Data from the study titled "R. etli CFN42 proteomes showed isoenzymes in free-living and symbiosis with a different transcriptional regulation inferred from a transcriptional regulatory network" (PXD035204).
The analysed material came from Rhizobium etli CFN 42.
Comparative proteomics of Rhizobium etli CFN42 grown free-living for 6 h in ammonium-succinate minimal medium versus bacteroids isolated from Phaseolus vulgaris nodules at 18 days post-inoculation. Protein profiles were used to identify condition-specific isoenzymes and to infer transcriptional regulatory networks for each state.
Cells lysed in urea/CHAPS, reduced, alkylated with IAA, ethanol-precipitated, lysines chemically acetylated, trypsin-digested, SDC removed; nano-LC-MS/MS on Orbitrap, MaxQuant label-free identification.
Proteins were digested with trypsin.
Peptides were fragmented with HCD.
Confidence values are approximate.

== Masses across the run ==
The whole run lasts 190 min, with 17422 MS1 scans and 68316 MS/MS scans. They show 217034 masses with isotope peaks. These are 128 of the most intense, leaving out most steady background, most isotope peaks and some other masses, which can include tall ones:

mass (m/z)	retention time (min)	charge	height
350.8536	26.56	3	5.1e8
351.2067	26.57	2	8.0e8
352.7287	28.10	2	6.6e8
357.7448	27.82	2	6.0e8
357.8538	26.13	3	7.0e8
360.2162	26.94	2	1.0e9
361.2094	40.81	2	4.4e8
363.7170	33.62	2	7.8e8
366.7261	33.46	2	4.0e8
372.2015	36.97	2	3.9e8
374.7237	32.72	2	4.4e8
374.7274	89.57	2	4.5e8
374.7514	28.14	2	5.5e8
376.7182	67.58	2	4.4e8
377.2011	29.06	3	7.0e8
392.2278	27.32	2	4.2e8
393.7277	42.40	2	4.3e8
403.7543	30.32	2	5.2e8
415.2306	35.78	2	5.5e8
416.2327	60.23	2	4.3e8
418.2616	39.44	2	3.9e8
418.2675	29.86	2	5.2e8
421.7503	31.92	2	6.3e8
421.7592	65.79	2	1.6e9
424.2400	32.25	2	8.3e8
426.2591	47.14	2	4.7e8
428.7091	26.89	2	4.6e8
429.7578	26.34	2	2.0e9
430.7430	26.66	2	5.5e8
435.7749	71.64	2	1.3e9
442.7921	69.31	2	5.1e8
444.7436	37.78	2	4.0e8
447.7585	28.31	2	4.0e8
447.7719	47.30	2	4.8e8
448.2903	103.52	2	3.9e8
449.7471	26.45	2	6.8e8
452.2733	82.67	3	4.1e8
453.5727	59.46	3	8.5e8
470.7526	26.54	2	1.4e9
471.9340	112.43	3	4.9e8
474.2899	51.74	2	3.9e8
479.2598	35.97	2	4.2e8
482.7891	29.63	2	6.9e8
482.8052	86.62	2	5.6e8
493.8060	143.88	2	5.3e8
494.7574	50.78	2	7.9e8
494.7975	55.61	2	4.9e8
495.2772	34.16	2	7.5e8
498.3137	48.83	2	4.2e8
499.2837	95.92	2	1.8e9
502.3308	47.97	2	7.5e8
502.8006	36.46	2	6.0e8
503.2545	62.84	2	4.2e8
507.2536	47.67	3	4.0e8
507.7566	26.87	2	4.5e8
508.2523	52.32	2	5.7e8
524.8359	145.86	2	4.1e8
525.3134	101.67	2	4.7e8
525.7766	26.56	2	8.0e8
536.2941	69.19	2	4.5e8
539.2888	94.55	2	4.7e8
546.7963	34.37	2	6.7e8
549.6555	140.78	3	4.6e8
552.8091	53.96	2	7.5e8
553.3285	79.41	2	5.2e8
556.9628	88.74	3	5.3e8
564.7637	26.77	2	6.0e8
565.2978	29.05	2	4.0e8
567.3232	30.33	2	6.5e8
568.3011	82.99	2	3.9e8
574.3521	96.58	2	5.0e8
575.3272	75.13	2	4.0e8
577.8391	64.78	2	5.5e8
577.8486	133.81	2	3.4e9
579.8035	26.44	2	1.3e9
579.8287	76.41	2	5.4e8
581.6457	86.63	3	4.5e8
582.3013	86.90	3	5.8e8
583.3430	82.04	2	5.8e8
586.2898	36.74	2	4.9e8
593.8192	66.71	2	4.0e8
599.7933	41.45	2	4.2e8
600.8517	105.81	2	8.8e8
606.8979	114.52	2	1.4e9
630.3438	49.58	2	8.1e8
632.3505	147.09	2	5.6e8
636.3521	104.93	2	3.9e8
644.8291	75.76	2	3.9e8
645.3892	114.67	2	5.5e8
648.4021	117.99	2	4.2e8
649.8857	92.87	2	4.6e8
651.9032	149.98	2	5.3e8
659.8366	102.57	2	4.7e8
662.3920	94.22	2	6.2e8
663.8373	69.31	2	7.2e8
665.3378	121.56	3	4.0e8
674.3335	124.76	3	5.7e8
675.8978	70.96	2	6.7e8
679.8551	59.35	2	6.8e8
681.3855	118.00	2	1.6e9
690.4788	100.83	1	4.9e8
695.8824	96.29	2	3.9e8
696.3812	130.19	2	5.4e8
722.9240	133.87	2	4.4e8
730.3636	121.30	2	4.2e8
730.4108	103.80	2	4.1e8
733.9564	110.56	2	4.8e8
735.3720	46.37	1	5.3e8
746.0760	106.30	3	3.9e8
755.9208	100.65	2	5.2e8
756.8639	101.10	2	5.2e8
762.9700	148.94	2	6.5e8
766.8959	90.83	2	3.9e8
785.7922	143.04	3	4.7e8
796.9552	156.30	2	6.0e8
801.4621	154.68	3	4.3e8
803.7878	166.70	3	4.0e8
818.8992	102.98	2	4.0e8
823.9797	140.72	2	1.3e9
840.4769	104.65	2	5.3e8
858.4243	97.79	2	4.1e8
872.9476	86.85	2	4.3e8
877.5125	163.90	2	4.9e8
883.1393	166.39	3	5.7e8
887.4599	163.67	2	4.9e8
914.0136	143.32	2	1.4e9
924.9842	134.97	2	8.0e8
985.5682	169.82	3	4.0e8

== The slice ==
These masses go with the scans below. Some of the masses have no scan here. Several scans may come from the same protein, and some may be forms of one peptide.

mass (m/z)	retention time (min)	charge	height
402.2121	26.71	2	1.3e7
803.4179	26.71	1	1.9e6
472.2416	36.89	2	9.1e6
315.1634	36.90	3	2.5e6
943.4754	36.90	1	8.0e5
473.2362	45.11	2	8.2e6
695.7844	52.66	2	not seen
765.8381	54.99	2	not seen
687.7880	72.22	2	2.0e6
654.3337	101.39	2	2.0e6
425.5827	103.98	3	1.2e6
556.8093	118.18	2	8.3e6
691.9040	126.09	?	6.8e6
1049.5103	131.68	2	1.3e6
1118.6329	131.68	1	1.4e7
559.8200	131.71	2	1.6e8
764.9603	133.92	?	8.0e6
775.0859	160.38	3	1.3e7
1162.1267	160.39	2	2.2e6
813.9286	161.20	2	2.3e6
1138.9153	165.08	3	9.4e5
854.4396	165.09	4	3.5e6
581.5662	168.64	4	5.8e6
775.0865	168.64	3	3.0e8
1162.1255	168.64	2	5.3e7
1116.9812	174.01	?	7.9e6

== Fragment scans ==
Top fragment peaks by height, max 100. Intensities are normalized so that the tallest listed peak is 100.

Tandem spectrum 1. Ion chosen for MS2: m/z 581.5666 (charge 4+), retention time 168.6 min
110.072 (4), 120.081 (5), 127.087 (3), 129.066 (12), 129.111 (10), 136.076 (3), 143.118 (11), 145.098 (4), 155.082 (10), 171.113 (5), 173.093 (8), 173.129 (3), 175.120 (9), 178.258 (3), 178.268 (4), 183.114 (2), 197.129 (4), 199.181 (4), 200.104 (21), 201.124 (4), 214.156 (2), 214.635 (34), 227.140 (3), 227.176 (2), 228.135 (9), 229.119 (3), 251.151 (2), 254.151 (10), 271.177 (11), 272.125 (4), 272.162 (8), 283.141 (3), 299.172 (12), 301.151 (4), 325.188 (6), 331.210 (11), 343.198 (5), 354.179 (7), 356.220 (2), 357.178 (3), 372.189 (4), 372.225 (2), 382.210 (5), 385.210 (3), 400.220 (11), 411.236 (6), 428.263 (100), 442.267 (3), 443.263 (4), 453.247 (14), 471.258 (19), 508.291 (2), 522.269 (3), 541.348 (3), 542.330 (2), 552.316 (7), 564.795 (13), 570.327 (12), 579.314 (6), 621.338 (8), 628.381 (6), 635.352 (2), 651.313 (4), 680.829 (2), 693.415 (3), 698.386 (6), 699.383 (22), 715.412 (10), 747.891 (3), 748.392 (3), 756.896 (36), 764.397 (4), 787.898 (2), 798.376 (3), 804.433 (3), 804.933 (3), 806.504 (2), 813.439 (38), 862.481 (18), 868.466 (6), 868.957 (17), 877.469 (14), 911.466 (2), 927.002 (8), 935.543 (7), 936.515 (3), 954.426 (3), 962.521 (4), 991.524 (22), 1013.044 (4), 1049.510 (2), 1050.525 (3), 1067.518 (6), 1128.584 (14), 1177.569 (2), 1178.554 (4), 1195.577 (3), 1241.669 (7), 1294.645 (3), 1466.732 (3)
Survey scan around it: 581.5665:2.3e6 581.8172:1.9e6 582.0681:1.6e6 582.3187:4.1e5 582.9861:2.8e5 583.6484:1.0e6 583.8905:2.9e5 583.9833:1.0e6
Sequences that fit:
  GAAVTAVQIDGVLHEFSSIPGVR | 0.99
What each peak is:
- 110.072: H immonium
- 120.081: F immonium
- 127.087: internal-PG-CO
- 129.066: b2
- 143.118: internal-AV-CO
- 145.098: internal-TA-CO
- 155.082: internal-PG
- 171.113: internal-AV
- 173.093: internal-TA
- 173.129: internal-VT-CO
- 175.120: y1
- 183.114: internal-VT-H2O
- 200.104: b3
- 201.124: internal-VT
- 214.635: y4++
- 228.135: internal-VQ
- 229.119: internal-ID
- 251.151: internal-LH
- 254.151: internal-PGV
- 271.177: y5++
- 272.125: internal-DGV
- 272.162: internal-AVT
- 299.172: b4
- 331.210: y3
- 343.198: internal-AAVT
- 357.178: internal-QID
- 372.225: a5
- 382.210: b5-H2O
- 385.210: internal-IDGV
- 400.220: b5
- 411.236: y4-NH3
- 428.263: y4
- 443.263: a6
- 453.247: b6-H2O
- 471.258: b6
- 541.348: y5
- 542.330: a7
- 552.316: b7-H2O
- 564.795: y10++
- 570.327: b7
- 621.338: y11++
- 628.381: y6
- 698.386: b8
- 699.383: y13++
- 715.412: y7
- 747.891: y14-H2O++
- 748.392: y14-H2O++ isotope
- 756.896: y14++
- 804.433: y15-H2O++
- 804.933: b16++
- 813.439: y15++
- 862.481: y8
- 868.466: y16-H2O++
- 868.957: y16-NH3++
- 877.469: y16++
- 927.002: y17++
- 962.521: y18++
- 991.524: y9
- 1013.044: y19++
- 1128.584: y10
- 1241.669: y11

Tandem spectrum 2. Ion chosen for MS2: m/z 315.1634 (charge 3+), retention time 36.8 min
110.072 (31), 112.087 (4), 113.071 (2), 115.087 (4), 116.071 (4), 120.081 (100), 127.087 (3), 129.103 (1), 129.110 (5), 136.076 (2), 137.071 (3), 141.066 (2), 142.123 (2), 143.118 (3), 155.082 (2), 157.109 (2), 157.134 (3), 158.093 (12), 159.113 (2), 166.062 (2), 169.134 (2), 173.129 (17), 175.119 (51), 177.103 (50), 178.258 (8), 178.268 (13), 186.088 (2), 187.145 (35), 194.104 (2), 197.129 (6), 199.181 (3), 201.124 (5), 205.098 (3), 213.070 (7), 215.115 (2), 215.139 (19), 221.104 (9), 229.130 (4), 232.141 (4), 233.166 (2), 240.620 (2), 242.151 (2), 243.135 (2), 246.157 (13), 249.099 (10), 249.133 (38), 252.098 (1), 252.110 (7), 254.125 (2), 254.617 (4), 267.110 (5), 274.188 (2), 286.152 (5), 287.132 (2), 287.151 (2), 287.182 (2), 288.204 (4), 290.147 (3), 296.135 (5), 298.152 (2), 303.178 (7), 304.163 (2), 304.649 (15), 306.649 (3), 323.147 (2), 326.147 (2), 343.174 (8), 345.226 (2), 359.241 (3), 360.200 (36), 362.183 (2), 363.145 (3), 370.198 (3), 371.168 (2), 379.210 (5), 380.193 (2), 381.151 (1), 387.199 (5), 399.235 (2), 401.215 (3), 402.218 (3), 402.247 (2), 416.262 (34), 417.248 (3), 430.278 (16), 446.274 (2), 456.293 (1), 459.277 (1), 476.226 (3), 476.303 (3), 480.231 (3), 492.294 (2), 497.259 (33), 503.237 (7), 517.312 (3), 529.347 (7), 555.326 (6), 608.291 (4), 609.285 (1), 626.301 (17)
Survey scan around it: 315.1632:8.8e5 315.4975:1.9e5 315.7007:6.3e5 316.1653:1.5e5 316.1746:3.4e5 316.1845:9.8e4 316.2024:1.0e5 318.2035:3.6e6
Sequences that fit:
  GFLEHNAR | 0.99
What each peak is:
- 110.072: H immonium
- 112.087: R-NH3 immonium
- 120.081: F immonium
- 157.109: y1-H2O
- 158.093: y1-NH3
- 175.119: y1
- 177.103: a2
- 186.088: internal-NA
- 205.098: b2
- 215.139: internal-LE-CO
- 229.130: y2-NH3
- 240.620: y4-NH3++
- 243.135: internal-LE
- 246.157: y2
- 249.099: internal-EH-H2O
- 249.133: y4++
- 252.110: internal-HN
- 267.110: internal-EH
- 304.649: y5-H2O++
- 323.147: internal-HNA
- 343.174: y3-NH3
- 360.200: y3
- 362.183: internal-LEH-H2O
- 363.145: internal-EHN-H2O
- 370.198: y6++
- 380.193: internal-LEH
- 381.151: internal-EHN
- 480.231: y4-NH3
- 497.259: y4
- 608.291: y5-H2O
- 626.301: y5

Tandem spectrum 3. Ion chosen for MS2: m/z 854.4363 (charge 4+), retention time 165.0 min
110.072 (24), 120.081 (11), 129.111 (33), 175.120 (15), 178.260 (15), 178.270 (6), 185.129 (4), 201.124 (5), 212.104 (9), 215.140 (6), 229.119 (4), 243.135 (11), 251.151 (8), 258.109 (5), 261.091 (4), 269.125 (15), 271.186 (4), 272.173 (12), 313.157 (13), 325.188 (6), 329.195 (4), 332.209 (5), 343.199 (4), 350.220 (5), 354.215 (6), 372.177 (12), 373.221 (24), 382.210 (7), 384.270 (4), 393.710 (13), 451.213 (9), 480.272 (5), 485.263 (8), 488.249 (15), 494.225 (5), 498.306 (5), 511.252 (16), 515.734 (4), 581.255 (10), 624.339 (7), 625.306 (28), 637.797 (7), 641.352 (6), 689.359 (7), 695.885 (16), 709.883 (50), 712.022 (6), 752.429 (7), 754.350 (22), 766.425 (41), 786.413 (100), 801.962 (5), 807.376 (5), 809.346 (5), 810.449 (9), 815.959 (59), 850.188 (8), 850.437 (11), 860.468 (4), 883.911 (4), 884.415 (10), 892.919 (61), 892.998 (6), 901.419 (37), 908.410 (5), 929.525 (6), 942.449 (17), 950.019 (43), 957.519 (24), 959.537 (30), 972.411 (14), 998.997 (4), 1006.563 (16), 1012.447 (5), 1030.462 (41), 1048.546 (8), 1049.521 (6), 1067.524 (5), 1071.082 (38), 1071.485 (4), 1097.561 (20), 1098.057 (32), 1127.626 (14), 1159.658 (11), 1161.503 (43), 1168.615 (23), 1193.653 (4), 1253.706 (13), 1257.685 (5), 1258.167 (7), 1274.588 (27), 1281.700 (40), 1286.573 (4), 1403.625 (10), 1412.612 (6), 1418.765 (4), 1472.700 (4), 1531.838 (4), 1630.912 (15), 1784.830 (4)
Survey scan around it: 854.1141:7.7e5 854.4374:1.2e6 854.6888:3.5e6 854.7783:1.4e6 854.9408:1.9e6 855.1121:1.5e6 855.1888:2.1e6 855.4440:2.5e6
Sequences that fit:
  DIIRPTNFPNLHLVPGNLELMEFEHDTPR | 0.99
What each peak is:
- 110.072: H immonium
- 120.081: F immonium
- 175.120: y1
- 201.124: a2
- 212.104: internal-PN
- 215.140: internal-LE-CO
- 229.119: b2
- 243.135: internal-LE
- 251.151: internal-LH
- 261.091: internal-ME
- 269.125: internal-PGN
- 272.173: y2
- 313.157: y5++
- 325.188: internal-PNL
- 350.220: internal-HLV
- 373.221: y3
- 382.210: internal-PGNL
- 451.213: y7++
- 488.249: y4
- 498.306: b4
- 511.252: internal-PGNLE
- 515.734: y8++
- 581.255: y9++
- 624.339: internal-PGNLEL
- 625.306: y5
- 637.797: y10++
- 641.352: b11++
- 709.883: b12++
- 712.022: y18+++
- 754.350: y6
- 766.425: b13++
- 807.376: y13-NH3++
- 810.449: b7
- 815.959: b14++
- 850.188: prec-NH3++++
- 850.437: prec-NH3++++ isotope
- 883.911: y15-H2O++
- 884.415: y15-NH3++
- 892.919: y15++
- 892.998: b16++
- 901.419: y7
- 929.525: a8
- 942.449: y16++
- 950.019: b17++
- 957.519: b8
- 998.997: y17++
- 1006.563: b18++
- 1012.447: y8-H2O
- 1030.462: y8
- 1067.524: y18++
- 1071.082: b19++
- 1127.626: b20++
- 1161.503: y9
- 1168.615: b10
- 1253.706: a11
- 1274.588: y10
- 1281.700: b11
- 1403.625: y11
- 1418.765: b12
- 1531.838: b13
- 1630.912: b14
- 1784.830: y15

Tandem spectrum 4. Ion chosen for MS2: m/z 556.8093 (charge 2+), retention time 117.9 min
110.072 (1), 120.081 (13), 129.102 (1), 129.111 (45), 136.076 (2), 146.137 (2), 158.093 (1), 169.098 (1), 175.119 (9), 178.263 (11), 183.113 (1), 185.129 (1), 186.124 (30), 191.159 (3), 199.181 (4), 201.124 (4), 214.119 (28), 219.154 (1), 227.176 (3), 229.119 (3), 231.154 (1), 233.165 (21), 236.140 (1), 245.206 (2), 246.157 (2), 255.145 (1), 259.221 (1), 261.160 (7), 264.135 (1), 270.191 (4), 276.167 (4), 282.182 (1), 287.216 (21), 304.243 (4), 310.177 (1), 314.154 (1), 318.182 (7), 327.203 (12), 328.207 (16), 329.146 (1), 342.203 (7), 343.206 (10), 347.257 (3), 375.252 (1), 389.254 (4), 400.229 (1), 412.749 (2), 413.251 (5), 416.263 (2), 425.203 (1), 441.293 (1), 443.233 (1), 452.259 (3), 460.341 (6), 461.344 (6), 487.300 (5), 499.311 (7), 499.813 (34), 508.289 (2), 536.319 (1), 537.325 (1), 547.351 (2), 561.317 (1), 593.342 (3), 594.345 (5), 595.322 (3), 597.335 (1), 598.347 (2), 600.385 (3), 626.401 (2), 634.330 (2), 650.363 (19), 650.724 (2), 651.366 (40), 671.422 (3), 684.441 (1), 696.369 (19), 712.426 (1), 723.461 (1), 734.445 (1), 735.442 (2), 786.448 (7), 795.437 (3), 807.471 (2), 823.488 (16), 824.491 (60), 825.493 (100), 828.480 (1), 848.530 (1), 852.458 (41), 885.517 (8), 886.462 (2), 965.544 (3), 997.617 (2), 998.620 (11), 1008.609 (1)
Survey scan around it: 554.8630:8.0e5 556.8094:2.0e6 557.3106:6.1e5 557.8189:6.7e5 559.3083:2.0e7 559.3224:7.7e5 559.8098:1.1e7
Sequences that fit:
  FLGVTSGYLR | 0.99
What each peak is:
- 120.081: F immonium
- 136.076: Y immonium
- 158.093: y1-NH3
- 175.119: y1
- 233.165: a2
- 261.160: b2
- 270.191: y2-H2O
- 318.182: b3
- 508.289: y4
- 595.322: y5
- 696.369: y6
- 795.437: y7
- 852.458: y8
- 965.544: y9

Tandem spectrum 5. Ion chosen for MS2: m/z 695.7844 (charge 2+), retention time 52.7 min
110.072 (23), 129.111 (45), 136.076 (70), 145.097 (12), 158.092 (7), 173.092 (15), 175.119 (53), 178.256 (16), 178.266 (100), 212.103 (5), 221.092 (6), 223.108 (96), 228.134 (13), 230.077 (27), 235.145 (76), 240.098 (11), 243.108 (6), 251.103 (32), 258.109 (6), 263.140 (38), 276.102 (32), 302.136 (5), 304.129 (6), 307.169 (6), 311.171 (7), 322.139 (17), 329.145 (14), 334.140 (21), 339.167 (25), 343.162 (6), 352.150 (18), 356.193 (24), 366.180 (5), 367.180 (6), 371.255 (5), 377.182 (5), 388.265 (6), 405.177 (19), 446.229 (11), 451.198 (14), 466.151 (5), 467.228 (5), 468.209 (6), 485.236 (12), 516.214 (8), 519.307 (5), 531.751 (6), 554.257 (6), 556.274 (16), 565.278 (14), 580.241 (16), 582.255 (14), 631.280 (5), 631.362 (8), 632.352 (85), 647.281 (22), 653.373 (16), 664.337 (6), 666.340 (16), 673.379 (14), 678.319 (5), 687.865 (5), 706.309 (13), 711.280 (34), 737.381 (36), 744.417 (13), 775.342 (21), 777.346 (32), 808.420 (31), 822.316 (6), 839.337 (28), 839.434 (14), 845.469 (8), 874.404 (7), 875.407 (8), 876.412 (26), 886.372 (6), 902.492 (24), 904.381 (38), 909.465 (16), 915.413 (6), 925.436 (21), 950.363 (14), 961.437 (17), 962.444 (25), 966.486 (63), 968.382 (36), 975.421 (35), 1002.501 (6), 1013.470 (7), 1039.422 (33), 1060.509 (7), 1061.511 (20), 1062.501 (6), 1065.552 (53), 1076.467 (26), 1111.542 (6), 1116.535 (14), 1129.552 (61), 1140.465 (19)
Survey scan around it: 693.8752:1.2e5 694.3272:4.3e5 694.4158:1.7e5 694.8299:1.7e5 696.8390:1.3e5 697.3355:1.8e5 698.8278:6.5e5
Sequences that fit:
  SYTAEQMEEM[Oxidation]R | 0.99
What each peak is:
- 136.076: Y immonium
- 158.092: y1-NH3
- 175.119: y1
- 223.108: a2
- 251.103: b2
- 302.136: internal-TAE
- 329.145: internal-AEQ
- 334.140: b3-H2O
- 352.150: b3
- 405.177: b4-H2O
- 451.198: y3
- 580.241: y4
- 647.281: y5-CH4SO
- 711.280: y5
- 775.342: y6-CH4SO
- 822.316: y6-NH3
- 839.337: y6
- 904.381: y7-CH4SO
- 950.363: y7-H2O
- 968.382: y7
- 975.421: y8-CH4SO
- 1039.422: y8
- 1076.467: y9-CH4SO
- 1140.465: y9
Apparently also in the isolation window: YGSAHVAWC[Carbamidomethyl]ANR (2+), giving b2 221.092, y5 706.309, y6 777.346, y7 876.412, y8 1013.470

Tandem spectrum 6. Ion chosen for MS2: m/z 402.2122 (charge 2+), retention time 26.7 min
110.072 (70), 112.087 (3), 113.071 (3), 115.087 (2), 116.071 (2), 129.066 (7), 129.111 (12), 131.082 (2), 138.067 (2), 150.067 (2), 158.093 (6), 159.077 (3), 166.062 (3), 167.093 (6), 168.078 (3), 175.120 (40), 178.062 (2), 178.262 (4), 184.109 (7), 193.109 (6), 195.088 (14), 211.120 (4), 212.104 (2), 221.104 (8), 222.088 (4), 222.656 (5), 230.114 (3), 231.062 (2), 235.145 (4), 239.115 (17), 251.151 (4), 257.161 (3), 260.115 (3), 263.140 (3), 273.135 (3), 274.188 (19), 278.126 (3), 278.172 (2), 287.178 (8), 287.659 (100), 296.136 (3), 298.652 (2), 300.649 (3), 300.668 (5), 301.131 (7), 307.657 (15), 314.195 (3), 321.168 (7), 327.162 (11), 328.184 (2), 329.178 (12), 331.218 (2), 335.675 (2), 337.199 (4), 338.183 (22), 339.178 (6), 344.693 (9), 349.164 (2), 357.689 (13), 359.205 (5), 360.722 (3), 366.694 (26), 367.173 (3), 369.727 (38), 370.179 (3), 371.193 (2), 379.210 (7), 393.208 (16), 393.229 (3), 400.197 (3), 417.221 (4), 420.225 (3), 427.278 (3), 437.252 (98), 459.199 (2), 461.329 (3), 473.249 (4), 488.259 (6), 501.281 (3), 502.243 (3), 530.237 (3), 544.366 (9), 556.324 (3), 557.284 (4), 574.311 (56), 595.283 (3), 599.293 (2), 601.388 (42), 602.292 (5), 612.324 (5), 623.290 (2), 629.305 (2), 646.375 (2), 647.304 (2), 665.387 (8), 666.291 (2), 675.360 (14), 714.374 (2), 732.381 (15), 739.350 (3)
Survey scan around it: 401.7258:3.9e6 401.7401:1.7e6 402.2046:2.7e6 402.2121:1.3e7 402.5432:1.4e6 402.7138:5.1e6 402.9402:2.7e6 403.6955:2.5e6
Sequences that fit:
  AGTHYVR | 0.99
What each peak is:
- 110.072: H immonium
- 112.087: R-NH3 immonium
- 129.066: b2
- 131.082: internal-GT-CO
- 158.093: y1-NH3
- 159.077: internal-GT
- 175.120: y1
- 211.120: internal-TH-CO
- 212.104: b3-H2O
- 221.104: internal-TH-H2O
- 230.114: b3
- 235.145: internal-YV-CO
- 239.115: internal-TH
- 257.161: y2-NH3
- 263.140: internal-YV
- 273.135: internal-HY-CO
- 274.188: y2
- 278.126: internal-GTH-H2O
- 287.659: y4++
- 296.136: internal-GTH
- 301.131: internal-HY
- 329.178: y5-H2O++
- 338.183: y5++
- 339.178: a4
- 349.164: b4-H2O
- 357.689: y6-H2O++
- 366.694: y6++
- 367.173: b4
- 393.208: prec-H2O++
- 400.197: internal-HYV
- 420.225: y3-NH3
- 437.252: y3
- 459.199: internal-GTHY
- 502.243: a5
- 530.237: b5
- 557.284: y4-NH3
- 574.311: y4
- 629.305: b6
- 675.360: y5
- 714.374: y6-H2O
- 732.381: y6

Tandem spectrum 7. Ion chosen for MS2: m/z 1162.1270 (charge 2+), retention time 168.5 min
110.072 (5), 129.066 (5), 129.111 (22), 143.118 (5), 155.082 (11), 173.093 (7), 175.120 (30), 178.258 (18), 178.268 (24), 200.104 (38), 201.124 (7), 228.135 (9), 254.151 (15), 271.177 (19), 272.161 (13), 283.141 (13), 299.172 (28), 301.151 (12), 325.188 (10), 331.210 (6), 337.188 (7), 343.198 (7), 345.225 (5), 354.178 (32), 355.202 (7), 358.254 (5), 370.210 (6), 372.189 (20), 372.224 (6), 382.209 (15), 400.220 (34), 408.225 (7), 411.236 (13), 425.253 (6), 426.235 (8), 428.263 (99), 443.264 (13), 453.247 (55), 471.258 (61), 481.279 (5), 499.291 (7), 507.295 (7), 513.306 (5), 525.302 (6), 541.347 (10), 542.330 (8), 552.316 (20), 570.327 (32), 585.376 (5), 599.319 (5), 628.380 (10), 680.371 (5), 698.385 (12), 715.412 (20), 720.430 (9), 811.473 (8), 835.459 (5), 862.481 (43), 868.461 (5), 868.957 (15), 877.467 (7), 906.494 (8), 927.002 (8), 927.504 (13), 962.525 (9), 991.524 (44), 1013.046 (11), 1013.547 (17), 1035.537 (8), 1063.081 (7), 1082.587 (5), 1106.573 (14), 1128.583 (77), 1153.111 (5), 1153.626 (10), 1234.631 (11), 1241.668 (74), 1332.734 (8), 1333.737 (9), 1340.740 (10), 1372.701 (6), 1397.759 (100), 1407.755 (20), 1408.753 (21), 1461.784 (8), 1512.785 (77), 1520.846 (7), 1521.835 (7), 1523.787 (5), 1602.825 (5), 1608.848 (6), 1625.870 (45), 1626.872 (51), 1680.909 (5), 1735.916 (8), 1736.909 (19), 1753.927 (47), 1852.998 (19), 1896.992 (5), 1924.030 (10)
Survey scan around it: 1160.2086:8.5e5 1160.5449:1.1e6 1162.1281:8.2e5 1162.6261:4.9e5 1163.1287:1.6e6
Same neutral mass as scan 1, in a different charge state and at about the same time. Recurring here: that scan's y8, y9, y10, y11, y16++, y17++, y18++ and y19++.
Sequences that fit:
  GAAVTAVQIDGVLHEFSSIPGVR | 0.99
What each peak is:
- 110.072: H immonium
- 129.066: b2
- 155.082: internal-PG
- 173.093: internal-TA
- 175.120: y1
- 200.104: b3
- 201.124: internal-VT
- 228.135: internal-VQ
- 254.151: internal-PGV
- 271.177: a4
- 272.161: internal-AVT
- 299.172: b4
- 331.210: y3
- 343.198: internal-AAVT
- 355.202: internal-SIPG
- 372.224: a5
- 382.209: b5-H2O
- 400.220: b5
- 411.236: y4-NH3
- 428.263: y4
- 443.264: a6
- 453.247: b6-H2O
- 471.258: b6
- 541.347: y5
- 542.330: a7
- 552.316: b7-H2O
- 570.327: b7
- 628.380: y6
- 680.371: b8-H2O
- 698.385: b8
- 715.412: y7
- 811.473: b9
- 862.481: y8
- 868.461: y16-H2O++
- 868.957: y16-NH3++
- 877.467: y16++
- 927.002: y17++
- 927.504: y17++ isotope
- 962.525: y18++
- 991.524: y9
- 1013.046: y19++
- 1013.547: y19++ isotope
- 1082.587: b12
- 1128.583: y10
- 1241.668: y11
- 1332.734: b14
- 1333.737: b14 isotope
- 1340.740: y12
- 1397.759: y13
- 1461.784: b15
- 1512.785: y14
- 1608.848: b16
- 1625.870: y15
- 1626.872: y15 isotope
- 1735.916: y16-H2O
- 1736.909: y16-NH3
- 1753.927: y16
- 1852.998: y17
- 1924.030: y18

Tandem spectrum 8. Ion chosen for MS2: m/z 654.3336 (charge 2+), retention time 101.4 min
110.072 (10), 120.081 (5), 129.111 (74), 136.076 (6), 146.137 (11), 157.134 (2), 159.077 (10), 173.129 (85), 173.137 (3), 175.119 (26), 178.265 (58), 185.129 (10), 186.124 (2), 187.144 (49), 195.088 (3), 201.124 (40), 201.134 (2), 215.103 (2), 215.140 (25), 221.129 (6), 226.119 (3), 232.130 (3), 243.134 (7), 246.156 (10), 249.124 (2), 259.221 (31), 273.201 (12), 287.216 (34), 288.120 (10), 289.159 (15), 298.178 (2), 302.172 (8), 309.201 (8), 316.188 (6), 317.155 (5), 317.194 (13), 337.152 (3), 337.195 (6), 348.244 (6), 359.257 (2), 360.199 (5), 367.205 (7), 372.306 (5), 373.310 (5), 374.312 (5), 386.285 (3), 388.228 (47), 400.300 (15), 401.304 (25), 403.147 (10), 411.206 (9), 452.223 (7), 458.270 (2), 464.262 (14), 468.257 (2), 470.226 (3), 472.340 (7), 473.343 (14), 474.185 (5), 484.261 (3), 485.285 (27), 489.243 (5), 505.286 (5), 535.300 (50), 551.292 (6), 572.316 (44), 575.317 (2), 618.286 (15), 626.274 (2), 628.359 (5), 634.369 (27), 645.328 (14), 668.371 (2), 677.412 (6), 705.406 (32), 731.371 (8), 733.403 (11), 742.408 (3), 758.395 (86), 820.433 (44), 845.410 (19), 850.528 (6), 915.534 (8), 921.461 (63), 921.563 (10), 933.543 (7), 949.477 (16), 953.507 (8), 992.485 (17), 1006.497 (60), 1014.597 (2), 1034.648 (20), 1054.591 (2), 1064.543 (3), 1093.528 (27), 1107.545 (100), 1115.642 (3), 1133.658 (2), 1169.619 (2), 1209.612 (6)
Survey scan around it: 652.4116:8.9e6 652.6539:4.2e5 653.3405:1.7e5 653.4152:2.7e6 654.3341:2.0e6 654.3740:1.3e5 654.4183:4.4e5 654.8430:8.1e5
Sequences that fit:
  SITGEDAVAFAAR | 0.99
What each peak is:
- 120.081: F immonium
- 173.129: a2
- 175.119: y1
- 201.124: b2
- 246.156: y2
- 288.120: internal-TGE
- 302.172: b3
- 317.194: y3
- 403.147: internal-TGED
- 464.262: y4
- 470.226: b5-H2O
- 535.300: y5
- 634.369: y6
- 645.328: prec-H2O++
- 705.406: y7
- 820.433: y8
- 949.477: y9
- 1006.497: y10
- 1107.545: y11

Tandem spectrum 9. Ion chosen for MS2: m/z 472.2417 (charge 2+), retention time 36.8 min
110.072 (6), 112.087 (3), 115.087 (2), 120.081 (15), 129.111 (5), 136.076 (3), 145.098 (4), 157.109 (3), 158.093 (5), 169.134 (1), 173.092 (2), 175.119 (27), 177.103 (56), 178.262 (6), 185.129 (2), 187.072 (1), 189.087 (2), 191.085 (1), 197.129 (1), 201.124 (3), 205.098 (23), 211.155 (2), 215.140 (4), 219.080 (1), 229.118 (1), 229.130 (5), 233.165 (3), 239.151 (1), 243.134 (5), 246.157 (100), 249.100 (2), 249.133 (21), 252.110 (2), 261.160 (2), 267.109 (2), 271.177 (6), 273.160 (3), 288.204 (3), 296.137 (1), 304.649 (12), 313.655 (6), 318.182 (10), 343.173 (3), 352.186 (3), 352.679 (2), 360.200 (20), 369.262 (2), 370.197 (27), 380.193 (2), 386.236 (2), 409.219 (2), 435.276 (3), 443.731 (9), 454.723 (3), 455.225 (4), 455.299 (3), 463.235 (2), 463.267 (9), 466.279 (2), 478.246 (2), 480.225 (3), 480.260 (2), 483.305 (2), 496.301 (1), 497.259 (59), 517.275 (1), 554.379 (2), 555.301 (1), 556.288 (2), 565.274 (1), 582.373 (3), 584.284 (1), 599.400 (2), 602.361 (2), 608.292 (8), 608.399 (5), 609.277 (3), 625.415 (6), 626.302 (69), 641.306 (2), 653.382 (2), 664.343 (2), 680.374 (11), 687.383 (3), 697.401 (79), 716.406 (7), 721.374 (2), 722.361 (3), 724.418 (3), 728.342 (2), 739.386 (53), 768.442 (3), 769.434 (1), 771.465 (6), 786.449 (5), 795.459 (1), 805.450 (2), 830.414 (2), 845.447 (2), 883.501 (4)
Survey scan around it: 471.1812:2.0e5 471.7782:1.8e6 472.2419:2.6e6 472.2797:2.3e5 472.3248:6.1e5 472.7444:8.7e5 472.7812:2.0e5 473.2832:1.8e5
The same neutral mass as scan 2, in a different charge state and at about the same time. The peaks in common include scan 2's b2, y1, y2, y3, y4, y4++, y5 and y6++.
Sequences that fit:
  GFLEHNAR | 0.99
What each peak is:
- 110.072: H immonium
- 112.087: R-NH3 immonium
- 120.081: F immonium
- 157.109: y1-H2O
- 158.093: y1-NH3
- 175.119: y1
- 177.103: a2
- 205.098: b2
- 215.140: internal-LE-CO
- 229.130: y2-NH3
- 233.165: internal-FL-CO
- 243.134: internal-LE
- 246.157: y2
- 249.100: internal-EH-H2O
- 249.133: y4++
- 252.110: internal-HN
- 261.160: internal-FL
- 267.109: internal-EH
- 304.649: y5-H2O++
- 313.655: y5++
- 318.182: b3
- 343.173: y3-NH3
- 360.200: y3
- 370.197: y6++
- 380.193: internal-LEH
- 443.731: y7++
- 463.235: prec-H2O++
- 497.259: y4
- 556.288: a5
- 584.284: b5
- 608.292: y5-H2O
- 609.277: y5-NH3
- 626.302: y5
- 721.374: y6-H2O
- 722.361: y6-NH3
- 739.386: y6
Apparently also in the isolation window: RVINVDAR (2+), giving b3 369.262, b4 483.305, b5 582.373, y6 687.383, b6 697.401, b7 768.442, y7 786.449

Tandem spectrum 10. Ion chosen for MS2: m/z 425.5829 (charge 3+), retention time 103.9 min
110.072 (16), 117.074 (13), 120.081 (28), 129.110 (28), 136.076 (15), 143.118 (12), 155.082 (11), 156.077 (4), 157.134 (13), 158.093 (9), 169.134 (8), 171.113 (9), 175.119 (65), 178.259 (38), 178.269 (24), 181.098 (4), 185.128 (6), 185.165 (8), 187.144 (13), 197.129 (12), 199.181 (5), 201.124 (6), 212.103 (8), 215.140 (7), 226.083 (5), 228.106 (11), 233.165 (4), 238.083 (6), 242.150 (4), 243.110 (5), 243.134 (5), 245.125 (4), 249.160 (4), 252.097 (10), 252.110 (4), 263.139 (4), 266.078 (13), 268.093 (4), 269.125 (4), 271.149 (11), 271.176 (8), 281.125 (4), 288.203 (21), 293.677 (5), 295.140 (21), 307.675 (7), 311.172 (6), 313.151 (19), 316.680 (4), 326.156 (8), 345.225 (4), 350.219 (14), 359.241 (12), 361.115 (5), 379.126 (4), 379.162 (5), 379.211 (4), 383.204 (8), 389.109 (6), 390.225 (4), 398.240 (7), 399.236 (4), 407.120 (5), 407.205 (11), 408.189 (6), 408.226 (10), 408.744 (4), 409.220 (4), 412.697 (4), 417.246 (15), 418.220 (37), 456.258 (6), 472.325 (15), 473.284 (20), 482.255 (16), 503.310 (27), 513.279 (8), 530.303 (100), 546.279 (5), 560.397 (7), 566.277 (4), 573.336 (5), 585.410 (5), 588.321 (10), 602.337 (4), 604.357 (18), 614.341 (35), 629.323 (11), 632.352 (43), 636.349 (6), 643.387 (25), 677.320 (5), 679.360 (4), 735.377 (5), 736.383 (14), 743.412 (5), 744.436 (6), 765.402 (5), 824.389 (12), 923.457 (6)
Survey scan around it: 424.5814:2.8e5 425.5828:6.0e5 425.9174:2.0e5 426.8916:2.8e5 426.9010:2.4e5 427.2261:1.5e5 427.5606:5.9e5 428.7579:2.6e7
Sequences that fit:
  RGFGLTLGNALR | 0.99
What each peak is:
- 120.081: F immonium
- 158.093: y1-NH3
- 175.119: y1
- 243.110: internal-GNA
- 271.176: y2-NH3
- 288.203: y2
- 307.675: b6-H2O++
- 316.680: b6++
- 359.241: y3
- 390.225: a4
- 418.220: b4
- 456.258: y4-NH3
- 473.284: y4
- 513.279: y5-NH3
- 530.303: y5
- 604.357: a6
- 614.341: b6-H2O
- 632.352: b6
- 643.387: y6
- 744.436: y7

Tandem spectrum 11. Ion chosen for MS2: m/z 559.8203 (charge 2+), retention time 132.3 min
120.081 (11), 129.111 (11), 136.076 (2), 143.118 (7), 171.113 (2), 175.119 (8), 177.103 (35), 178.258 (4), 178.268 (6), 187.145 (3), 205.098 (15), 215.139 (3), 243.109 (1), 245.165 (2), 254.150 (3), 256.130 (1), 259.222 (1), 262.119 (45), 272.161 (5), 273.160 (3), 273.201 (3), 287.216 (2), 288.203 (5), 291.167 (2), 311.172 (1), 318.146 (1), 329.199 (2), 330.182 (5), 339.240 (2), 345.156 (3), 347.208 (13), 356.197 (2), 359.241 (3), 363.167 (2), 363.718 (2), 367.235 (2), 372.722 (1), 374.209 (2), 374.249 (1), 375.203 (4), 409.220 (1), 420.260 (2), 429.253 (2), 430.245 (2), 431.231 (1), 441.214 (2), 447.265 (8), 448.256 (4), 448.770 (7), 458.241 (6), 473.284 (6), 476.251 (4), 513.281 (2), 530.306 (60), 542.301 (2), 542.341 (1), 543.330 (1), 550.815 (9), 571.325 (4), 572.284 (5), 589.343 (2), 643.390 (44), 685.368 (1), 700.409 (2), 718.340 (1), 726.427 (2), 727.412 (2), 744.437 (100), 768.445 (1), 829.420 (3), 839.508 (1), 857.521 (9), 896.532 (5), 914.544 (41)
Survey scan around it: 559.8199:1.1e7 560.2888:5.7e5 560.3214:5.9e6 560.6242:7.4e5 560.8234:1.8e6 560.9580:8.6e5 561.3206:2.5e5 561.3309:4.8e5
Against scan 10, the neutral mass is about 156.10 Da lighter. Shared peaks include that scan's y1, y2, y3, y4, y5, y6 and y7. Moved by the same mass: scan 10's b4 to 262.119 (b3 here), b6 to 476.251 (b5 here).
Sequences that fit:
  GFGLTLGNALR | 0.99
What each peak is:
- 120.081: F immonium
- 143.118: internal-GL-CO
- 171.113: internal-GL
- 175.119: y1
- 177.103: a2
- 187.145: internal-LT-CO
- 205.098: b2
- 215.139: internal-LT
- 243.109: internal-GNA
- 254.150: internal-GLT-H2O
- 262.119: b3
- 272.161: internal-GLT
- 288.203: y2
- 347.208: a4
- 359.241: y3
- 363.718: y7-H2O++
- 372.722: y7++
- 375.203: b4
- 420.260: y8-H2O++
- 448.256: a5
- 448.770: y9-H2O++
- 458.241: b5-H2O
- 473.284: y4
- 476.251: b5
- 513.281: y5-NH3
- 530.306: y5
- 550.815: prec-H2O++
- 571.325: b6-H2O
- 643.390: y6
- 726.427: y7-H2O
- 727.412: y7-NH3
- 744.437: y7
- 839.508: y8-H2O
- 857.521: y8
- 896.532: y9-H2O
- 914.544: y9

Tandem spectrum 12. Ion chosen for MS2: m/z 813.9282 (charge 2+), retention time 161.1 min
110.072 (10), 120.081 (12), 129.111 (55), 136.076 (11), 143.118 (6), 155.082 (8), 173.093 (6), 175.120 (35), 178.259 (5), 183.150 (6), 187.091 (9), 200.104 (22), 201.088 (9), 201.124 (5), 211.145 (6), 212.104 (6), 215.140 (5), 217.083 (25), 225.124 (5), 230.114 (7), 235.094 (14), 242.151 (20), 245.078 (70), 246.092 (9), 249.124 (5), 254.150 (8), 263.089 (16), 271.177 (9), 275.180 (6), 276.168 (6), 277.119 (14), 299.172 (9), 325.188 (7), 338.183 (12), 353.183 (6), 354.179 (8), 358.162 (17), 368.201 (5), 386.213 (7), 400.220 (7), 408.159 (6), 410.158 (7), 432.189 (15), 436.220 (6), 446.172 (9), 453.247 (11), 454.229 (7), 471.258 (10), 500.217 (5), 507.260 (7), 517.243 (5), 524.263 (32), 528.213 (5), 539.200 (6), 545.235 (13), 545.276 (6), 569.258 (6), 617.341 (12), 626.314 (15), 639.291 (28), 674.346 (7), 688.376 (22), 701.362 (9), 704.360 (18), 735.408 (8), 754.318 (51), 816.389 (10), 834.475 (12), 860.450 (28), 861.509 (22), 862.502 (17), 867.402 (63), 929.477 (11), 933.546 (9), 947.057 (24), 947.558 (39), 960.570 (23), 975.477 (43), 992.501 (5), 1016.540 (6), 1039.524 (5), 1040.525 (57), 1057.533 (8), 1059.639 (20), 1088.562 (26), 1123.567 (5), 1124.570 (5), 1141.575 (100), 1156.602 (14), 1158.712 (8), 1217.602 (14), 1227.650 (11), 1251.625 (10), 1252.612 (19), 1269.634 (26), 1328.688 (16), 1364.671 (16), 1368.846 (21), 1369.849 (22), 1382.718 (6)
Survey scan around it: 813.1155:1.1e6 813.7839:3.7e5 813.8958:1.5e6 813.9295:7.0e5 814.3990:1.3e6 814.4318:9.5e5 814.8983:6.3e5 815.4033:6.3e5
Compared with scan 1, the neutral mass is about 696.40 Da lighter. The peaks in common include scan 1's b3, b4, b5 and b6. Shifted by that mass: scan 1's y10 to 432.189 (y3 here), y11 to 545.276 (y4 here).
Sequences that fit:
  GAAVTAVQIDGVLHEF | 0.99
What each peak is:
- 110.072: H immonium
- 120.081: F immonium
- 200.104: b3
- 271.177: a4
- 277.119: y2-H2O
- 299.172: b4
- 400.220: b5
- 432.189: y3
- 453.247: b6-H2O
- 471.258: b6
- 545.276: y4
- 701.362: y6
- 816.389: y7
- 929.477: y8
- 1039.524: y9-H2O
- 1057.533: y9
- 1156.602: y10
- 1227.650: y11
- 1328.688: y12

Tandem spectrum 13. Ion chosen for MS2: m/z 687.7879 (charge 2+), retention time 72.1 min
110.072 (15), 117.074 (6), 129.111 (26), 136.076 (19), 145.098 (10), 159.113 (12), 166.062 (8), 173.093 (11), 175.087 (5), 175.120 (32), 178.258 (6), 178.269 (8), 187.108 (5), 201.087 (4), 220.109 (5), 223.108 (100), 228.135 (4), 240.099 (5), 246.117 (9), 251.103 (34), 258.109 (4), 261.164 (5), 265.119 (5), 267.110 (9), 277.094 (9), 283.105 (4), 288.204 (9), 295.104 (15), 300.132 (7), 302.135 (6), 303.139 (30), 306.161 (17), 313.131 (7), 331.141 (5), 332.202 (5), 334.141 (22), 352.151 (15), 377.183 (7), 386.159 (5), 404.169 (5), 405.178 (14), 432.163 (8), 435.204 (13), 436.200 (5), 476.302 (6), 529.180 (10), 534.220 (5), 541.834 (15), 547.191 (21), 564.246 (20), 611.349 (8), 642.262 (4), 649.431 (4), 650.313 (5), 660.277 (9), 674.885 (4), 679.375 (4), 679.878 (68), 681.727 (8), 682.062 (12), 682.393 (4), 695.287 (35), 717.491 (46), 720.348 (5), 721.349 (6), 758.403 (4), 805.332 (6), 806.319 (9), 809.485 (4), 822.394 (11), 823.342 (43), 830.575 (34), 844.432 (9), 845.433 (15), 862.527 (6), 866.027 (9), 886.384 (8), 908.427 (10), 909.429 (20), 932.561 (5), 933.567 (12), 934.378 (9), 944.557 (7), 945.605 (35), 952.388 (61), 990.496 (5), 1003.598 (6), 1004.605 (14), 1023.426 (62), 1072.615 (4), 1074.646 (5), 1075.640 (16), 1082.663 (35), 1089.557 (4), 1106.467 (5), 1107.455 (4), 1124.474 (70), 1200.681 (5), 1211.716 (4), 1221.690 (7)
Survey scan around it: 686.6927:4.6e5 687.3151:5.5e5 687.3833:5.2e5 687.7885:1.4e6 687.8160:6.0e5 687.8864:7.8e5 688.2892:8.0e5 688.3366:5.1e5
Compared with scan 5, this peptide measures about 15.99 Da lighter. The peaks in common include that scan's b2, b3 and y1. Shifted by that mass: that scan's y3 to 435.204, y4 to 564.246, y5 to 695.287, y6 to 823.342, y7 to 952.388.
Sequences that fit:
  SYTAEQMEEMR | 0.99
What each peak is:
- 136.076: Y immonium
- 145.098: internal-TA-CO
- 173.093: internal-TA
- 175.120: y1
- 201.087: internal-AE
- 223.108: a2
- 240.099: internal-EQ-H2O
- 251.103: b2
- 258.109: internal-EQ
- 265.119: internal-YT
- 302.135: internal-TAE
- 306.161: y2
- 334.141: b3-H2O
- 352.151: b3
- 405.178: b4-H2O
- 435.204: y3
- 534.220: b5-H2O
- 564.246: y4
- 695.287: y5
- 805.332: y6-H2O
- 806.319: y6-NH3
- 823.342: y6
- 934.378: y7-H2O
- 952.388: y7
- 1023.426: y8
- 1106.467: y9-H2O
- 1107.455: y9-NH3
- 1124.474: y9

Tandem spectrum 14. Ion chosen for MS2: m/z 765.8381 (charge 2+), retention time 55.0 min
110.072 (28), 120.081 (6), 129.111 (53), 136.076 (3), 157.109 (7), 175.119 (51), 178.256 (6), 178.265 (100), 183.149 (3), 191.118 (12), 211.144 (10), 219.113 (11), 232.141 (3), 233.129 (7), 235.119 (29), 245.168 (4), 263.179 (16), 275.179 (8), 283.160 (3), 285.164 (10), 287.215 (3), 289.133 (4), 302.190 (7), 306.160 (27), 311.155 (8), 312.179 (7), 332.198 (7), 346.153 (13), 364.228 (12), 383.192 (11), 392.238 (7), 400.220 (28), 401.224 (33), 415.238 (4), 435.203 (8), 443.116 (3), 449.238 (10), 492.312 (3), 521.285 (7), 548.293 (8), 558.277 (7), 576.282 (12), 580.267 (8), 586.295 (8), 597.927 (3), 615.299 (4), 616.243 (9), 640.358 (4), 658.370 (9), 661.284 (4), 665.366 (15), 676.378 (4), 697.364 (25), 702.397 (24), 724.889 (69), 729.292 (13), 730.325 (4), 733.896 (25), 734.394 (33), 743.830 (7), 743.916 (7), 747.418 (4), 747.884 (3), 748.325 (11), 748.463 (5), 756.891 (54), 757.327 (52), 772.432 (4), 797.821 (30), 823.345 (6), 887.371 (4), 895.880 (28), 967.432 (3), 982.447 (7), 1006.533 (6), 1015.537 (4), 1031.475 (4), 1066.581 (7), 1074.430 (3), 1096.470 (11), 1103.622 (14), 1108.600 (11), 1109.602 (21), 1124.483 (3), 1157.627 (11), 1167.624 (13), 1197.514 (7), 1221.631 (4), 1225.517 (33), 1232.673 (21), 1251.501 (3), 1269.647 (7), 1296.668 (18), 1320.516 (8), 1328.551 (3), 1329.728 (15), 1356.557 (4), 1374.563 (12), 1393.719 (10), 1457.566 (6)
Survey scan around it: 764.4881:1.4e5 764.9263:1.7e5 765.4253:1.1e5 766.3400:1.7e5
Against scan 13, this peptide measures about 156.10 Da heavier. The peaks in common include scan 13's y1, y2, y3, y6 and y9.
Sequences that fit:
  RSYTAEQMEEMR | 0.99
What each peak is:
- 136.076: Y immonium
- 157.109: y1-H2O
- 175.119: y1
- 289.133: y2-NH3
- 306.160: y2
- 346.153: b6-NH3++
- 435.203: y3
- 757.327: prec-NH3++
- 823.345: y6
- 967.432: b8
- 1096.470: b9
- 1124.483: y9
- 1225.517: b10
- 1356.557: b11
- 1374.563: y11

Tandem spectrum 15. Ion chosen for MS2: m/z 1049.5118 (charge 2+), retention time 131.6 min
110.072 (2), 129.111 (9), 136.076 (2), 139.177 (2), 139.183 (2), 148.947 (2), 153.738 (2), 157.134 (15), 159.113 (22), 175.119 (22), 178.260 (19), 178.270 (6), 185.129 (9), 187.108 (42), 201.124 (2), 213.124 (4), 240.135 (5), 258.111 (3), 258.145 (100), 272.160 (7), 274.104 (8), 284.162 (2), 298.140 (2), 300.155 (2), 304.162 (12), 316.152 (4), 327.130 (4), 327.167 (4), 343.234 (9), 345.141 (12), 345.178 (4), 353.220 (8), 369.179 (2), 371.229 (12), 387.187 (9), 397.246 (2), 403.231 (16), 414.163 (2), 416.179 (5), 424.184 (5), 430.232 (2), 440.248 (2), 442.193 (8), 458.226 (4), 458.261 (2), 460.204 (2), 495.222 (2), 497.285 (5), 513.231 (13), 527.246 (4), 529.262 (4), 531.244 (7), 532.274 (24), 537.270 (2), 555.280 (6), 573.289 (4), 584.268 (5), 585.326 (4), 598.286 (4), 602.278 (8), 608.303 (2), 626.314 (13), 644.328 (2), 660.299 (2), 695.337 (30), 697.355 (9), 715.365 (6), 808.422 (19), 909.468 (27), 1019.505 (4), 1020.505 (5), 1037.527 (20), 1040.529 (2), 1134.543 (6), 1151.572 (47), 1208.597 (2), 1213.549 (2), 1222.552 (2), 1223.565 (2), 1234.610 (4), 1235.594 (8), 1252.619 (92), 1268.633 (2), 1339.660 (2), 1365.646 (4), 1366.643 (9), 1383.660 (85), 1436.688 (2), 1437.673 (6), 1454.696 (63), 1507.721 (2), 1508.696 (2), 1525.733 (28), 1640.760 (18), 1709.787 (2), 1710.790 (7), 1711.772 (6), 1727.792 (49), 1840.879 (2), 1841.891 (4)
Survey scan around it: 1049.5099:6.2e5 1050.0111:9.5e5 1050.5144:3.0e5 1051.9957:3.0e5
Sequences that fit:
  SVAISDAAMTNQTLYEVER | 0.99
What each peak is:
- 136.076: Y immonium
- 157.134: internal-AI-CO
- 159.113: a2
- 175.119: y1
- 185.129: internal-AI
- 187.108: b2
- 201.124: internal-IS
- 240.135: b3-H2O
- 258.111: internal-DAA
- 258.145: b3
- 272.160: internal-AIS
- 274.104: internal-SDA
- 298.140: internal-ISD-H2O
- 304.162: y2
- 316.152: internal-ISD
- 343.234: a4
- 345.141: internal-SDAA
- 353.220: b4-H2O
- 371.229: b4
- 387.187: internal-AISD
- 403.231: y3
- 440.248: b5-H2O
- 458.261: b5
- 532.274: y4
- 555.280: b6-H2O
- 573.289: b6
- 626.314: b7-H2O
- 644.328: b7
- 695.337: y5
- 697.355: b8-H2O
- 715.365: b8
- 808.422: y6
- 909.468: y7
- 1020.505: y8-NH3
- 1037.527: y8
- 1134.543: y9-NH3
- 1151.572: y9
- 1234.610: y10-H2O
- 1235.594: y10-NH3
- 1252.619: y10
- 1365.646: y11-H2O
- 1366.643: y11-NH3
- 1383.660: y11
- 1436.688: y12-H2O
- 1437.673: y12-NH3
- 1454.696: y12
- 1507.721: y13-H2O
- 1508.696: y13-NH3
- 1525.733: y13
- 1640.760: y14
- 1709.787: y15-H2O
- 1727.792: y15
- 1840.879: y16
- 1841.891: y16 isotope

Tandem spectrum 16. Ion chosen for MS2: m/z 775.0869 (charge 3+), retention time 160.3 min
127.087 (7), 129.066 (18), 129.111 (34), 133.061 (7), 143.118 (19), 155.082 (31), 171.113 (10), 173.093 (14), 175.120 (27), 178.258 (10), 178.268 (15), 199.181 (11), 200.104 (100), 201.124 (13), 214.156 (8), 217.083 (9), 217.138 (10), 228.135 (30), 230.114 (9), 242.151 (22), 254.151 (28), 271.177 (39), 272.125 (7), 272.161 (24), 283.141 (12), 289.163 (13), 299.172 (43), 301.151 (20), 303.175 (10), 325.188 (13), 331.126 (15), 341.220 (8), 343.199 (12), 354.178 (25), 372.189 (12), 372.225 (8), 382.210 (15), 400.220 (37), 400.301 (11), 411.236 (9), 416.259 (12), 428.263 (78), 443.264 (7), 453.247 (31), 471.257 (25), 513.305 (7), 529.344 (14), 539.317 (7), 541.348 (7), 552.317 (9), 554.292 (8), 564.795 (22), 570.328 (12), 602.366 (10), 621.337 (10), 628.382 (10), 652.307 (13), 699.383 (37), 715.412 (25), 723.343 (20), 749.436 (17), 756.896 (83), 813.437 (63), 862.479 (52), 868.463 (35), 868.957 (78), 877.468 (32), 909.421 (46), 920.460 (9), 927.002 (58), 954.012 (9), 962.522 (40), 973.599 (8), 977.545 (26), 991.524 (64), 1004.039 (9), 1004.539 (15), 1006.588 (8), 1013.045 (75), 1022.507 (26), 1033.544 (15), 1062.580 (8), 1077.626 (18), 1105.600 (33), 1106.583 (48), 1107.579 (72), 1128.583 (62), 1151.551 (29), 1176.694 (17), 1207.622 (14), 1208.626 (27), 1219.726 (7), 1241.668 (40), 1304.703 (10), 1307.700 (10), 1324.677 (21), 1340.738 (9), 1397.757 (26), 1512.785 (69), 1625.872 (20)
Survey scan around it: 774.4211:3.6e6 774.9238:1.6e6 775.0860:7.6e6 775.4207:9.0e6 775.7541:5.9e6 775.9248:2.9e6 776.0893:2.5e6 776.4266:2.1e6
The same neutral mass as scan 7, at another charge, but 8 min earlier. The peaks in common include that scan's y12, y13, y14, y15, y16++, y17++, y18++ and y19++.
Sequences that fit:
  GAAVTAVQIDGVLHEFSSIPGVR | 0.99
What each peak is:
- 127.087: internal-PG-CO
- 129.066: b2
- 143.118: internal-AV-CO
- 155.082: internal-PG
- 171.113: internal-AV
- 173.093: internal-TA
- 175.120: y1
- 200.104: b3
- 201.124: internal-VT
- 214.156: internal-QI-CO
- 228.135: internal-VQ
- 242.151: internal-QI
- 254.151: internal-PGV
- 271.177: y5++
- 272.125: internal-DGV
- 272.161: internal-AVT
- 299.172: b4
- 341.220: internal-VQI
- 343.199: internal-AAVT
- 372.225: a5
- 382.210: b5-H2O
- 400.220: b5
- 411.236: y4-NH3
- 428.263: y4
- 443.264: a6
- 453.247: b6-H2O
- 471.257: b6
- 541.348: y5
- 552.317: b7-H2O
- 564.795: y10++
- 570.328: b7
- 621.337: y11++
- 628.382: y6
- 699.383: y13++
- 715.412: y7
- 756.896: y14++
- 813.437: y15++
- 862.479: y8
- 868.463: y16-H2O++
- 868.957: y16-NH3++
- 877.468: y16++
- 927.002: y17++
- 954.012: y18-NH3++
- 962.522: y18++
- 991.524: y9
- 1004.039: y19-H2O++
- 1004.539: y19-NH3++
- 1013.045: y19++
- 1062.580: y20++
- 1128.583: y10
- 1241.668: y11
- 1340.738: y12
- 1397.757: y13
- 1512.785: y14
- 1625.872: y15

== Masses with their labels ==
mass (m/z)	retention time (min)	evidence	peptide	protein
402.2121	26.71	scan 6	AGTHYVR	repAb
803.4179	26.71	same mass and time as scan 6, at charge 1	AGTHYVR	repAb
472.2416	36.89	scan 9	GFLEHNAR	repAb
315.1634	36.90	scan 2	GFLEHNAR	repAb
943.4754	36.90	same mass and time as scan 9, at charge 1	GFLEHNAR	repAb
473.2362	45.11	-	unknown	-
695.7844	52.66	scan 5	SYTAEQMEEM[Oxidation]R	repAb
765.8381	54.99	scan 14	RSYTAEQMEEMR	repAb
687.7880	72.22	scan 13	SYTAEQMEEMR	repAb
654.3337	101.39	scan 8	SITGEDAVAFAAR	rpoA
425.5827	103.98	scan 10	RGFGLTLGNALR	rpoA
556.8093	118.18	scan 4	FLGVTSGYLR	repAb
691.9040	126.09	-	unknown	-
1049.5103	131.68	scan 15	SVAISDAAMTNQTLYEVER	repAb
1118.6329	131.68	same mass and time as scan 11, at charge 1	GFGLTLGNALR	rpoA
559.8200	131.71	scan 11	GFGLTLGNALR	rpoA
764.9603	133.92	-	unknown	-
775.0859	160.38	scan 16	GAAVTAVQIDGVLHEFSSIPGVR	rpoA
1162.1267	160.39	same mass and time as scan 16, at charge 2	GAAVTAVQIDGVLHEFSSIPGVR	rpoA
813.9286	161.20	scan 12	GAAVTAVQIDGVLHEF	rpoA
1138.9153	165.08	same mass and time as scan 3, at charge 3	DIIRPTNFPNLHLVPGNLELMEFEHDTPR	repAb
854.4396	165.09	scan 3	DIIRPTNFPNLHLVPGNLELMEFEHDTPR	repAb
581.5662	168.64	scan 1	GAAVTAVQIDGVLHEFSSIPGVR	rpoA
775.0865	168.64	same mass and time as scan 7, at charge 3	GAAVTAVQIDGVLHEFSSIPGVR	rpoA
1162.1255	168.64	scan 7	GAAVTAVQIDGVLHEFSSIPGVR	rpoA
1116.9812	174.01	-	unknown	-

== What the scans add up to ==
- Scans 1, 7, 8, 10, 11, 12 and 16: 5 peptides of DNA-directed RNA polymerase subunit alpha (rpoA, Q2K9J2). These scans cover residues 34-45, 54-76 and 207-219 of its 336 residues.
- Scans 2, 3, 4, 5, 6, 9, 13, 14 and 15: 7 peptides of Plasmid partitioning protein RepAb (repAb, Q2K288). These scans cover residues 56-65, 84-110, 194-222 and 353-371 of its 404 residues.